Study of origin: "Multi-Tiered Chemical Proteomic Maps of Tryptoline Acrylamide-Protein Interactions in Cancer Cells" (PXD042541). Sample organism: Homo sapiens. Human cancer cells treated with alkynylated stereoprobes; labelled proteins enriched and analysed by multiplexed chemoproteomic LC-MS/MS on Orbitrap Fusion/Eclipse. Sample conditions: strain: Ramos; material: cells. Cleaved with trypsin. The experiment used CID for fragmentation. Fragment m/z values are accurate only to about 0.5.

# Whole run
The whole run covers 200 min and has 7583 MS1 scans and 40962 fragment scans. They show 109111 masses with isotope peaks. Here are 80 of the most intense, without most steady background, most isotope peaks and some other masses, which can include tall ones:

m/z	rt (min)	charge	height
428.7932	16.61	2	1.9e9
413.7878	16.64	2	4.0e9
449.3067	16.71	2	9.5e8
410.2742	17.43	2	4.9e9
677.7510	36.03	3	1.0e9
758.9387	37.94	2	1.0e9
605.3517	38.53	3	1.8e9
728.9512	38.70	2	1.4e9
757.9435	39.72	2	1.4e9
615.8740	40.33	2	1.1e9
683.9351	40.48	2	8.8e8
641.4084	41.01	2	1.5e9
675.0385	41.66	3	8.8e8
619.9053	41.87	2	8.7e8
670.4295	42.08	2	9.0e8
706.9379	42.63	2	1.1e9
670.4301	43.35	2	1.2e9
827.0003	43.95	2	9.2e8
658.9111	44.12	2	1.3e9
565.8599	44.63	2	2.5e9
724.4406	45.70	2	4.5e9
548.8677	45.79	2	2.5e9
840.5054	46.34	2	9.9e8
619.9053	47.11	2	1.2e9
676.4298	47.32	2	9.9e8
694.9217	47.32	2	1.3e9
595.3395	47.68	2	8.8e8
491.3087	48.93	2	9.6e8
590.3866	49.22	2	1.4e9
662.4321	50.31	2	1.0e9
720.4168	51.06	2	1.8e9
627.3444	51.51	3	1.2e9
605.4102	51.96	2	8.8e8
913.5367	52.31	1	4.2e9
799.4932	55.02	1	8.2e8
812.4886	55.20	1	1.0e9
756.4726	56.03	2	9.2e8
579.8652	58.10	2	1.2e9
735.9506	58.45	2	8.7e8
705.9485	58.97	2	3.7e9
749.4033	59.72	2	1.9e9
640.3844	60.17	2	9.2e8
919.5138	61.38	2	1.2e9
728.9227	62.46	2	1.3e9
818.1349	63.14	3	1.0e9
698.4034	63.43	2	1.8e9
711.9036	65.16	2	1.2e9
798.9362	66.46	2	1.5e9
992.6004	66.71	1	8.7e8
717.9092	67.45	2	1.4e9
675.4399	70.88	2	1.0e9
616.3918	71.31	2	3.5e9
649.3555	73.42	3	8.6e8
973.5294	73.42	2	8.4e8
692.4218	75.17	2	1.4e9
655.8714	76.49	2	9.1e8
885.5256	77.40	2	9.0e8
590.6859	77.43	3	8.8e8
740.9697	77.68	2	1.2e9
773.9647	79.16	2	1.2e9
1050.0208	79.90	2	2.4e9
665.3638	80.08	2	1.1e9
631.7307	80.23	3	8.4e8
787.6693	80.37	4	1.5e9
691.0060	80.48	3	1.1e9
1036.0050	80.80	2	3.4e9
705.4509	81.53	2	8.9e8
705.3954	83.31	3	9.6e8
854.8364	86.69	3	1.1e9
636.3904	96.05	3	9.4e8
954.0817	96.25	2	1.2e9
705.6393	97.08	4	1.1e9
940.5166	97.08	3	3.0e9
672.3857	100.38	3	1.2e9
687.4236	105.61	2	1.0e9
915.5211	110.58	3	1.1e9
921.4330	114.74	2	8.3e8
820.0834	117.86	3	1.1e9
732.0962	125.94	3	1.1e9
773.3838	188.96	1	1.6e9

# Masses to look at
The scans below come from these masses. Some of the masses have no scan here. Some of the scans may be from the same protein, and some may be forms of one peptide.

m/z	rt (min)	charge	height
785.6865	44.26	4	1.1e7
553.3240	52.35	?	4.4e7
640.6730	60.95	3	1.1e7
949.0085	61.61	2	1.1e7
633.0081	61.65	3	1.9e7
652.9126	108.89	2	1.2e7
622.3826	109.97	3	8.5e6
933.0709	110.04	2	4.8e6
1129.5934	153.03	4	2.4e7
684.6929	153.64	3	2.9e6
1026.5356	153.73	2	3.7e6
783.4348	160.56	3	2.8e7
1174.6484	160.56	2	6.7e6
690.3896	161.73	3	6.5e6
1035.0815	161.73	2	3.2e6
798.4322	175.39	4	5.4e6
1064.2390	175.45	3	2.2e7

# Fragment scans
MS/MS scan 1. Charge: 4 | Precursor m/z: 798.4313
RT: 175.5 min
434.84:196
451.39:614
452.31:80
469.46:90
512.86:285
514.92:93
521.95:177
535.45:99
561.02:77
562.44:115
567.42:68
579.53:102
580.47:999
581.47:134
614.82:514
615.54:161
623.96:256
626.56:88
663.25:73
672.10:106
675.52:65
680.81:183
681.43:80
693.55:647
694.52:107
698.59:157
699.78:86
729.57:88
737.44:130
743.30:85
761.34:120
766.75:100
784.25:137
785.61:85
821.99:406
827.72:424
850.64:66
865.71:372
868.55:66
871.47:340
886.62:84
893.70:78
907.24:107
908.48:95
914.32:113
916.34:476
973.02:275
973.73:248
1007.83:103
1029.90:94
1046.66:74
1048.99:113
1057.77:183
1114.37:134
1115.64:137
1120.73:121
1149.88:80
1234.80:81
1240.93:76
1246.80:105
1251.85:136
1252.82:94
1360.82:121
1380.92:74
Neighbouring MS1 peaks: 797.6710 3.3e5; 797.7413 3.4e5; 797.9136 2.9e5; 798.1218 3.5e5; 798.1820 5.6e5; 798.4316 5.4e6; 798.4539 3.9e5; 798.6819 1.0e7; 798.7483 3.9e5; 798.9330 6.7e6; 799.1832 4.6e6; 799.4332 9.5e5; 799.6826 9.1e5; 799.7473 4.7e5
Annotated peaks: 451.39 [y1 +K(+304.21)] | 580.47 [y2 +E] | 693.55 [y3 +L] | 893.70 [y5 +SL] | 916.34 [y14^2+] | 1029.90 [y16^2+ +LN] | 535.45 [b2 +(+304.21)-MV] | 698.59 [b3 +Y] | 785.61 [b4 +S] | 886.62 [b5 +T] | 1046.66 [b6 +C(+57.02)] | 567.42 [b7^2+ +S] | 1246.80 [b8 +L] | 1360.82 [b9 +N] | 850.64 [b12^2+ +PIE] | 1057.77 [b16^2+] | 1114.37 [b17^2+ +I] | 1149.88 [b18^2+ +A] | 562.44 [y2-H2O] | 675.52 [y3-H2O] | 868.55 [b5-H2O] | 1115.64 [b7-H2O] | 1240.93 [b20-H2O^2+] | 452.31 [y1 isotope] | 581.47 [y2 isotope] | 694.52 [y3 isotope] | 699.78 [b3 isotope]
Leading candidate: (+304.21)-MVYSTC(+57.02)SLNPIEDEAVIASLLEK(+304.21) - secure
Protein: RNA cytosine C(5)-methyltransferase NSUN2 (NSUN2, Q08J23)

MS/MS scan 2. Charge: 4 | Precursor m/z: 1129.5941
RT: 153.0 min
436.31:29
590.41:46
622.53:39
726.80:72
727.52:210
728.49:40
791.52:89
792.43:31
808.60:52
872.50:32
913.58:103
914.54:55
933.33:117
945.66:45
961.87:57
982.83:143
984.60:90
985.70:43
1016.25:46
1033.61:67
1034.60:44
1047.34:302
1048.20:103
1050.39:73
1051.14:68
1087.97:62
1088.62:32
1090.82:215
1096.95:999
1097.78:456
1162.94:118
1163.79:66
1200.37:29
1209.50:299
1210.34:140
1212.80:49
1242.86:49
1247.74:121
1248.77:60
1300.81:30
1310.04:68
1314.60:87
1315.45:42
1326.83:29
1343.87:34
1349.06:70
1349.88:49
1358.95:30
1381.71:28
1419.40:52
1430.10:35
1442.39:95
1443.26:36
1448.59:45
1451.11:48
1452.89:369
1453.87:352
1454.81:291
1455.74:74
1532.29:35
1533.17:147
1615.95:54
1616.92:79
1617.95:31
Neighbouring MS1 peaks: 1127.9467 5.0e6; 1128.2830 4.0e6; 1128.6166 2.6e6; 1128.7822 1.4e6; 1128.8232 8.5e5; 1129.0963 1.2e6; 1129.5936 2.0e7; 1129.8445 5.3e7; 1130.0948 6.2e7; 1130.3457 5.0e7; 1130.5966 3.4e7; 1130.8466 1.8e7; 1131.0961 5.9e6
Annotated peaks: 590.41 [y5] | 727.52 [y6 +H] | 913.58 [y7 +W] | 984.60 [y8 +A] | 1452.89 [y12] | 1615.95 [y13 +Y] | 1162.94 [y19^2+] | 791.52 [b4] | 1033.61 [b6 +LE] | 1247.74 [b8 +VD] | 933.33 [b11^2+ +GQK(+304.21)] | 982.83 [b12^2+ +V] | 1047.34 [b13^2+ +E] | 1096.95 [b14^2+ +V] | 1209.50 [b16^2+ +PQ] | 1314.60 [b18^2+ +PL] | 1451.11 [b20^2+ +SW] | 1200.37 [b16-H2O^2+] | 728.49 [y6 isotope] | 792.43 [b4 isotope] | 914.54 [y7 isotope] | 985.70 [y8 isotope] | 1034.60 [b6 isotope] | 1453.87 [y12 isotope]
Leading candidate: (+304.21)-ELEDLEVDGQK(+304.21)VEVPQPLSWYPEELAWHTNLSR - secure
Protein: RNA cytosine C(5)-methyltransferase NSUN2 (NSUN2, Q08J23)

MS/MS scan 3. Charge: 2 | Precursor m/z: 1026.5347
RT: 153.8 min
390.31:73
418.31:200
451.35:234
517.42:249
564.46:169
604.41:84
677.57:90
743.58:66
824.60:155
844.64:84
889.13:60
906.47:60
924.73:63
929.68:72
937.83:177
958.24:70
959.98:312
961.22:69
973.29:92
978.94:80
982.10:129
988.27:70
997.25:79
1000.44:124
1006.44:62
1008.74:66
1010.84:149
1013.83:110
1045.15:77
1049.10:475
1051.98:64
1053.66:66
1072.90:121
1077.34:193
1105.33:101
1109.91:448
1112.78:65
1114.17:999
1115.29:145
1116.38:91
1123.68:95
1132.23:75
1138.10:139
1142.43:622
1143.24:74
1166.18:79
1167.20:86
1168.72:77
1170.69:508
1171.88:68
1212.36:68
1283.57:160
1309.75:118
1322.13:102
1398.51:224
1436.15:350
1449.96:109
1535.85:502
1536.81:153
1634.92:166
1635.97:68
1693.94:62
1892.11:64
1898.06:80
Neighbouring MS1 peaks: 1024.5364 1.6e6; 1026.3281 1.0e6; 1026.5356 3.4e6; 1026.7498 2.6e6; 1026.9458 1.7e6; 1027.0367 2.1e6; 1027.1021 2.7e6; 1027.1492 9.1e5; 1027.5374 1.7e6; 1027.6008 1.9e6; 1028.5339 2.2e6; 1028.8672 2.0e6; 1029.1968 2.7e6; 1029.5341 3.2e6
Annotated peaks: 937.83 [y8] | 1123.68 [y9 +W] | 1309.75 [y11 +GE] | 1535.85 [y13 +PE] | 1634.92 [y14 +V] | 418.31 [b1 +(+304.21)-I] | 517.42 [b2 +V] | 743.58 [b4 +PE] | 929.68 [b6 +GE] | 1693.94 [b12] | 390.31 [a1] | 1536.81 [y13 isotope] | 1635.97 [y14 isotope]
Leading candidate: (+304.21)-IVPEGEWGQFMDALR - probable
Protein: RNA cytosine C(5)-methyltransferase NSUN2 (NSUN2, Q08J23)

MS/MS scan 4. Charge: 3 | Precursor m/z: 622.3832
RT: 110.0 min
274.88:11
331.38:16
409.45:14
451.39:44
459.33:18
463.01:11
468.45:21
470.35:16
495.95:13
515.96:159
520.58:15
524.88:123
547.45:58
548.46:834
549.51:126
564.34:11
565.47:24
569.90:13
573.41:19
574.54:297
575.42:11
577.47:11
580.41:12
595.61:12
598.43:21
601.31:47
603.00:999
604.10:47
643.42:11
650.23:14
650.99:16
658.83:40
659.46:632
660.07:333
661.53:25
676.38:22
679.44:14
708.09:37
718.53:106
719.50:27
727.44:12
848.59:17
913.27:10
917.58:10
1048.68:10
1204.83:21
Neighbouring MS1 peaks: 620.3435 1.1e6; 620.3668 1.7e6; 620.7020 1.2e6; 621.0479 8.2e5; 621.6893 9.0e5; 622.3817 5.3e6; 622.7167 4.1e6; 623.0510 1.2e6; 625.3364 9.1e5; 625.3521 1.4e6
Annotated peaks: 451.39 [y1 +K(+304.21)] | 548.46 [y2 +P] | 661.53 [y3 +L] | 718.53 [y4 +G] | 676.38 [b3 +(+304.21)-EEL] | 468.45 [b6^2+ +TAS] | 1048.68 [b7 +L] | 524.88 [b7^2+] | 574.54 [b8^2+ +V] | 1204.83 [b9 +G] | 603.00 [b9^2+] | 659.46 [b10^2+ +L] | 515.96 [b7-H2O^2+] | 565.47 [b8-H2O^2+] | 549.51 [y2 isotope] | 719.50 [y4 isotope]
Leading candidate: (+304.21)-EELTASLVGLPK(+304.21) - secure
Protein: A-kinase anchor protein 11 (AKAP11, Q9UKA4)

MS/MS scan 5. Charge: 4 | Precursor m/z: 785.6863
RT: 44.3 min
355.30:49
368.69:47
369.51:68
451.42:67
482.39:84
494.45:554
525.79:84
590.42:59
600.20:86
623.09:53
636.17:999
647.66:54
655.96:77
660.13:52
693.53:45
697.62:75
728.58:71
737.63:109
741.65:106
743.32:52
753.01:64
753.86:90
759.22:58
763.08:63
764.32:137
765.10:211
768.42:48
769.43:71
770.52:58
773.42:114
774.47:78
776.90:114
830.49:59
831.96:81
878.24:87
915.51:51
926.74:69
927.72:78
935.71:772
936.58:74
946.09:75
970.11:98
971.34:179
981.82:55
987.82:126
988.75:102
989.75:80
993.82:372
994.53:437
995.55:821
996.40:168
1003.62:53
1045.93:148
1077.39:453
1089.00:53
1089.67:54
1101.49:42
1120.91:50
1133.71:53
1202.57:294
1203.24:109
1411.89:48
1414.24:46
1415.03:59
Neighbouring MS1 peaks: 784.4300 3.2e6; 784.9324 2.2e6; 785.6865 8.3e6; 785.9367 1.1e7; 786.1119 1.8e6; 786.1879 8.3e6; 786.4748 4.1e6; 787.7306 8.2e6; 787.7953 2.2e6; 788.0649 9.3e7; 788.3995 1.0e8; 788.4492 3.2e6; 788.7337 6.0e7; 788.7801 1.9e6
Annotated peaks: 451.42 [y1 +K(+304.21)] | 987.82 [y6] | 494.45 [y6^2+] | 636.17 [y9^2+ +APD] | 693.53 [y10^2+ +D] | 773.42 [y11^2+ +C(+57.02)] | 915.51 [y14^2+ +GNL] | 1045.93 [y16^2+ +PY] | 1089.00 [y17^2+ +S] | 1202.57 [y19^2+ +PE] | 737.63 [b1 +(+304.21)-K(+304.21)] | 369.51 [b1^2+] | 482.39 [b3^2+ +PE] | 525.79 [b4^2+ +S] | 655.96 [b6^2+ +PY] | 741.65 [b8^2+ +GN] | 971.34 [b12^2+] | 1077.39 [b14^2+ +PD] | 831.96 [b17^3+ +SPR] | 878.24 [b10^2+ or y13-H2O^2+] | 935.71 [b11^2+ or a3]
Leading candidate: (+304.21)-K(+304.21)PESPYGNLC(+57.02)DAPDSPRPVK(+304.21) - secure
Protein: A-kinase anchor protein 11 (AKAP11, Q9UKA4)

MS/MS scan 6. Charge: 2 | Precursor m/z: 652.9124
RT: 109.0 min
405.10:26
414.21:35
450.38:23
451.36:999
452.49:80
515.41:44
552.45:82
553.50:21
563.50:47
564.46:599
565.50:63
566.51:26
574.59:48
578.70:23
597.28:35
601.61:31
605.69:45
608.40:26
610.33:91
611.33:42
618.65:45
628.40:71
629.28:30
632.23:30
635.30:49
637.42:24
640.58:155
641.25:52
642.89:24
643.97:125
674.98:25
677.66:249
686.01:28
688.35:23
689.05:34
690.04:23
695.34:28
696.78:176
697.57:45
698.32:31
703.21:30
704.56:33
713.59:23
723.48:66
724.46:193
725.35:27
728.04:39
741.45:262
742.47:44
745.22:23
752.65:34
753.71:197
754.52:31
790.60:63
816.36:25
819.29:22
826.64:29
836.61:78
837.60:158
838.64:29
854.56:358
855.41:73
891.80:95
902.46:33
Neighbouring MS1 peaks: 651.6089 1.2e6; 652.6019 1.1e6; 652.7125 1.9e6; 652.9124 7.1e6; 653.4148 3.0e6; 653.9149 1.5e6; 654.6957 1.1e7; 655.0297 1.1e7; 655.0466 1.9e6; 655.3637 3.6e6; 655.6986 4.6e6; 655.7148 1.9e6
Annotated peaks: 451.36 [y1 +K(+304.21)] | 564.46 [y2 +I] | 677.66 [y3 +L] | 790.60 [y4 +L] | 891.80 [y5 +T] | 414.21 [b4] | 628.40 [b6 +TL] | 741.45 [b7 +L] | 854.56 [b8 +I] | 610.33 [b6-H2O] | 723.48 [b7-H2O] | 724.46 [b7-NH3] | 836.61 [b8-H2O] | 837.60 [b8-NH3] | 643.97 [parent-H2O^2+] | 452.49 [y1 isotope] | 565.50 [y2 isotope] | 629.28 [b6 isotope] | 725.35 [b7-NH3 isotope] | 742.47 [b7 isotope] | 838.64 [b8-NH3 isotope] | 855.41 [b8 isotope]
Leading candidate: DNALTLLIK(+304.21) - secure
Protein: Protein unc-45 homolog A (UNC45A, Q9H3U1)

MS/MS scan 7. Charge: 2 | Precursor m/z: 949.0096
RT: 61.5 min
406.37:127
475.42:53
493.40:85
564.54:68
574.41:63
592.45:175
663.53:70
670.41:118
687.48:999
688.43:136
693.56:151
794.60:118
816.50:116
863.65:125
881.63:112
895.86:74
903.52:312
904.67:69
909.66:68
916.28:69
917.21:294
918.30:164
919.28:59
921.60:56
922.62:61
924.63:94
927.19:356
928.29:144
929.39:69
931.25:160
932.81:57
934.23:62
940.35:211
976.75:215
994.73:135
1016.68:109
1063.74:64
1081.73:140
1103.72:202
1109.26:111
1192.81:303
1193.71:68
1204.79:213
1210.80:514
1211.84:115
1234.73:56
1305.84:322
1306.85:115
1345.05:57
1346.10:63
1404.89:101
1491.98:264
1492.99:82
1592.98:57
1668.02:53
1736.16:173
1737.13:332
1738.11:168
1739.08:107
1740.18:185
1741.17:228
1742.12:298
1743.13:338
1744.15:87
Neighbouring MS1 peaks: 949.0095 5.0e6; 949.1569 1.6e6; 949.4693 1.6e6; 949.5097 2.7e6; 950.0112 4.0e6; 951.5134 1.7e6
Annotated peaks: 687.48 [y5] | 816.50 [y6 +E] | 903.52 [y7 +S] | 1016.68 [y8 +I] | 1103.72 [y9 +S] | 1204.79 [y10 +T] | 1305.84 [y11 +T] | 1404.89 [y12 +V] | 1491.98 [y13 +S] | 406.37 [b1 +(+304.21)-T] | 493.40 [b2 +S] | 592.45 [b3 +V] | 693.56 [b4 +T] | 794.60 [b5 +T] | 881.63 [b6 +S] | 994.73 [b7 +I] | 1081.73 [b8 +S] | 1210.80 [b9 +E] | 670.41 [y5-NH3] | 475.42 [b2-H2O] | 574.41 [b3-H2O] | 863.65 [b6-H2O] | 976.75 [b7-H2O] | 1063.74 [b8-H2O] | 1192.81 [b9-H2O] | 564.54 [a3] | 940.35 [parent-H2O^2+] | 688.43 [y5 isotope] | 904.67 [y7 isotope] | 1193.71 [b9-H2O isotope] | 1211.84 [b9 isotope] | 1306.85 [y11 isotope] | 1492.99 [y13 isotope]
Leading candidate: (+304.21)-TSVTTSISEPWTQR - secure
Protein: A-kinase anchor protein 11 (AKAP11, Q9UKA4)

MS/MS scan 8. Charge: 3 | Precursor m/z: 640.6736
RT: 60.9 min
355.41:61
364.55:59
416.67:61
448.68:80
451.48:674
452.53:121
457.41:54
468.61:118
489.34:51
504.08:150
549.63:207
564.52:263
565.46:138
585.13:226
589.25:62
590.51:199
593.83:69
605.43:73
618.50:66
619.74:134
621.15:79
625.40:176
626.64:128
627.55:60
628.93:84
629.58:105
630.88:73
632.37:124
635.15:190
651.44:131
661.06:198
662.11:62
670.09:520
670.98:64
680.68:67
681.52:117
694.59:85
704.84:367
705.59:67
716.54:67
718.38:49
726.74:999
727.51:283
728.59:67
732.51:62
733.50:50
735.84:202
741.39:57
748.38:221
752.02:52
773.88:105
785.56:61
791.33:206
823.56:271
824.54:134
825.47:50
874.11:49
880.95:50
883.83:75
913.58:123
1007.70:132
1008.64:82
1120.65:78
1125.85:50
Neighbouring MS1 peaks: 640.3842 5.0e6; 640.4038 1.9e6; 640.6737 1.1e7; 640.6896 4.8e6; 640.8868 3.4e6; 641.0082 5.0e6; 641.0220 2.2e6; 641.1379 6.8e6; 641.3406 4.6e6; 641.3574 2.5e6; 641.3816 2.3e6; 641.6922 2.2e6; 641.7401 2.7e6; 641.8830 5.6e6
Annotated peaks: 489.34 [y4] | 590.51 [y5 +T] | 364.55 [y6^2+ +H] | 913.58 [y7 +W] | 457.41 [y7^2+] | 549.63 [y9^2+ +LA] | 726.74 [y12^2+ +PEE] | 694.59 [b3 +(+304.21)-YPE] | 823.56 [b4 +E] | 1007.70 [b6 +LA] | 716.54 [b9^2+ +WHT] | 773.88 [b10^2+ +N] | 635.15 [parent-H2O^3+] | 824.54 [b4 isotope] | 1008.64 [b6 isotope]
Leading candidate: (+304.21)-YPEELAWHTNLSR - secure
Protein: RNA cytosine C(5)-methyltransferase NSUN2 (NSUN2, Q08J23)

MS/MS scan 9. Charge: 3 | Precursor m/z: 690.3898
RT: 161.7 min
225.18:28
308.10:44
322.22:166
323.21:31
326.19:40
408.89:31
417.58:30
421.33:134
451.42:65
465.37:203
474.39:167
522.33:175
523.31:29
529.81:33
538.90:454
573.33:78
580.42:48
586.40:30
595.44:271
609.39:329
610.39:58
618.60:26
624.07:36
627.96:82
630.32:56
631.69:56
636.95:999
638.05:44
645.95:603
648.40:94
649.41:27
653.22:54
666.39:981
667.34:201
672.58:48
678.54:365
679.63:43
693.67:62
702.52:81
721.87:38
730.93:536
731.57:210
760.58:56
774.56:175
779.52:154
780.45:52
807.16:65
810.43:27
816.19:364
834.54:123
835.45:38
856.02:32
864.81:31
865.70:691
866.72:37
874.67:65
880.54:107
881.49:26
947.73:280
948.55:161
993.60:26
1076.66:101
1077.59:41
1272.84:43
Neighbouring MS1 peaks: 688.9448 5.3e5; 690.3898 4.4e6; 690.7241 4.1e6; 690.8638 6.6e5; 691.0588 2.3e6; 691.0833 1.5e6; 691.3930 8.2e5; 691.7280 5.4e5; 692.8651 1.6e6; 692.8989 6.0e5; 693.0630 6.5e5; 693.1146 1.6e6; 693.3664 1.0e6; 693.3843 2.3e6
Annotated peaks: 322.22 [y2 +FR] | 421.33 [y3 +V] | 522.33 [y4 +T] | 609.39 [y5 +S] | 666.39 [y6 +G] | 779.52 [y7 +L] | 880.54 [y8 +T] | 993.60 [y9 +L] | 834.54 [b5] | 947.73 [b6 +L] | 474.39 [b6^2+] | 1076.66 [b7 +E] | 538.90 [b7^2+] | 595.44 [b8^2+ +L] | 645.95 [b9^2+ +T] | 702.52 [b10^2+ +L] | 730.93 [b11^2+ +G] | 774.56 [b12^2+ +S] | 874.67 [b14^2+ +TV] | 648.40 [y6-H2O] | 586.40 [b8-H2O^2+] | 1272.84 [b9-H2O] | 636.95 [b9-H2O^2+] | 816.19 [b13-H2O^2+] | 865.70 [b14-H2O^2+] | 523.31 [y4 isotope] | 610.39 [y5 isotope] | 667.34 [y6 isotope] | 780.45 [y7 isotope] | 835.45 [b5 isotope] | 881.49 [y8 isotope] | 948.55 [b6 isotope] | 1077.59 [b7 isotope]
Leading candidate: (+304.21)-VVDDTLELTLGSTVFR - secure
Protein: A-kinase anchor protein 11 (AKAP11, Q9UKA4)

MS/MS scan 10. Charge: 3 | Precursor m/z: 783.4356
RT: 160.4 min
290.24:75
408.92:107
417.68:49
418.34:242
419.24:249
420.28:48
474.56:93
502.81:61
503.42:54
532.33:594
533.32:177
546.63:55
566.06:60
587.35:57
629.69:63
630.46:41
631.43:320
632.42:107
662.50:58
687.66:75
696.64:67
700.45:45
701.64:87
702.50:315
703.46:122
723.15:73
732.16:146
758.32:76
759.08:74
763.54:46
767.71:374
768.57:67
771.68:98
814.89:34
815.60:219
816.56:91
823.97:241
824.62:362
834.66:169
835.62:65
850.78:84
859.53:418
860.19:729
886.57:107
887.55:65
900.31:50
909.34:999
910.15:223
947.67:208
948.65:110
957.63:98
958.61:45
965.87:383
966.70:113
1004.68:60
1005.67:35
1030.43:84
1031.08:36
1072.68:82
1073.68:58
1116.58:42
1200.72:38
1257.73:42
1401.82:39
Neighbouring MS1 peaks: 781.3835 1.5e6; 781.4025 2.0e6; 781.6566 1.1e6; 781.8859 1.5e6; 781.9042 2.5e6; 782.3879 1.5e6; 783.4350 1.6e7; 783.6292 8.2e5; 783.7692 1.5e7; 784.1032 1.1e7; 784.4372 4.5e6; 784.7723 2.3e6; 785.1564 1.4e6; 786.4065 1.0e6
Annotated peaks: 290.24 [y2 +DR] | 419.24 [y3 +E] | 532.33 [y4 +L] | 631.43 [y5 +V] | 702.50 [y6 +A] | 815.60 [y7 +L] | 886.57 [y8 +A] | 957.63 [y9 +A] | 1072.68 [y10 +D] | 1200.72 [y11 +Q] | 1257.73 [y12 +G] | 1401.82 [y14 +GS] | 701.64 [y14^2+] | 418.34 [b1 +(+304.21)-L] | 662.50 [b3 +PF] | 763.54 [b4 +T] | 834.66 [b5 +A] | 947.67 [b6 +L] | 474.56 [b6^2+] | 1004.68 [b7 +G] | 696.64 [b11^2+] | 732.16 [b12^2+ +A] | 767.71 [b13^2+ +A] | 823.97 [b14^2+ +L] | 859.53 [b15^2+ +A] | 909.34 [b16^2+ +V] | 965.87 [b17^2+ +L] | 1030.43 [b18^2+ +E] | 723.15 [b12-H2O^2+] | 850.78 [b15-H2O^2+] | 420.28 [y3 isotope] | 533.32 [y4 isotope] | 632.42 [y5 isotope] | 703.46 [y6 isotope] | 835.62 [b5 isotope] | 887.55 [y8 isotope] | 948.65 [b6 isotope] | 958.61 [y9 isotope] | 1005.67 [b7 isotope]
Leading candidate: (+304.21)-LPFTALGSGQDAALAVLEDR - secure
Protein: Proteasome subunit beta type-10 (PSMB10, P40306)

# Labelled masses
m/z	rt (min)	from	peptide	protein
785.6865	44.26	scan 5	(+304.21)-K(+304.21)PESPYGNLC(+57.02)DAPDSPRPVK(+304.21)	AKAP11
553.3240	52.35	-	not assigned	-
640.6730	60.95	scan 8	(+304.21)-YPEELAWHTNLSR	NSUN2
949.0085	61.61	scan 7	(+304.21)-TSVTTSISEPWTQR	AKAP11
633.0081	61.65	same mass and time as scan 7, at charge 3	(+304.21)-TSVTTSISEPWTQR	AKAP11
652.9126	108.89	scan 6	DNALTLLIK(+304.21)	UNC45A
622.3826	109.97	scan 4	(+304.21)-EELTASLVGLPK(+304.21)	AKAP11
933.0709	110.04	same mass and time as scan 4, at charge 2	(+304.21)-EELTASLVGLPK(+304.21)	AKAP11
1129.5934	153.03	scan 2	(+304.21)-ELEDLEVDGQK(+304.21)VEVPQPLSWYPEELAWHTNLSR	NSUN2
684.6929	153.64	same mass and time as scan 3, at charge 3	(+304.21)-IVPEGEWGQFMDALR	NSUN2
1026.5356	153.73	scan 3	(+304.21)-IVPEGEWGQFMDALR	NSUN2
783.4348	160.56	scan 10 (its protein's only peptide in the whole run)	(+304.21)-LPFTALGSGQDAALAVLEDR	PSMB10 (rests on one peptide)
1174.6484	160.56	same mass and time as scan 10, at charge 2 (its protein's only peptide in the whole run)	(+304.21)-LPFTALGSGQDAALAVLEDR	PSMB10 (rests on one peptide)
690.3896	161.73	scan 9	(+304.21)-VVDDTLELTLGSTVFR	AKAP11
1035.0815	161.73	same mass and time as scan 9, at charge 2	(+304.21)-VVDDTLELTLGSTVFR	AKAP11
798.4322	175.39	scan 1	(+304.21)-MVYSTC(+57.02)SLNPIEDEAVIASLLEK(+304.21)	NSUN2
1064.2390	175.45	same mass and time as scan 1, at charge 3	(+304.21)-MVYSTC(+57.02)SLNPIEDEAVIASLLEK(+304.21)	NSUN2

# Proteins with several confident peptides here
- Scans 1, 2, 3 and 8: 4 peptides of RNA cytosine C(5)-methyltransferase NSUN2 (NSUN2, Q08J23). These scans cover residues 57-71, 101-133 and 316-338 of its 767 residues.
- Scans 4, 5, 7 and 9: 4 peptides of A-kinase anchor protein 11 (AKAP11, Q9UKA4). These scans cover residues 266-279, 419-438, 1471-1482 and 1547-1562 of its 1901 residues.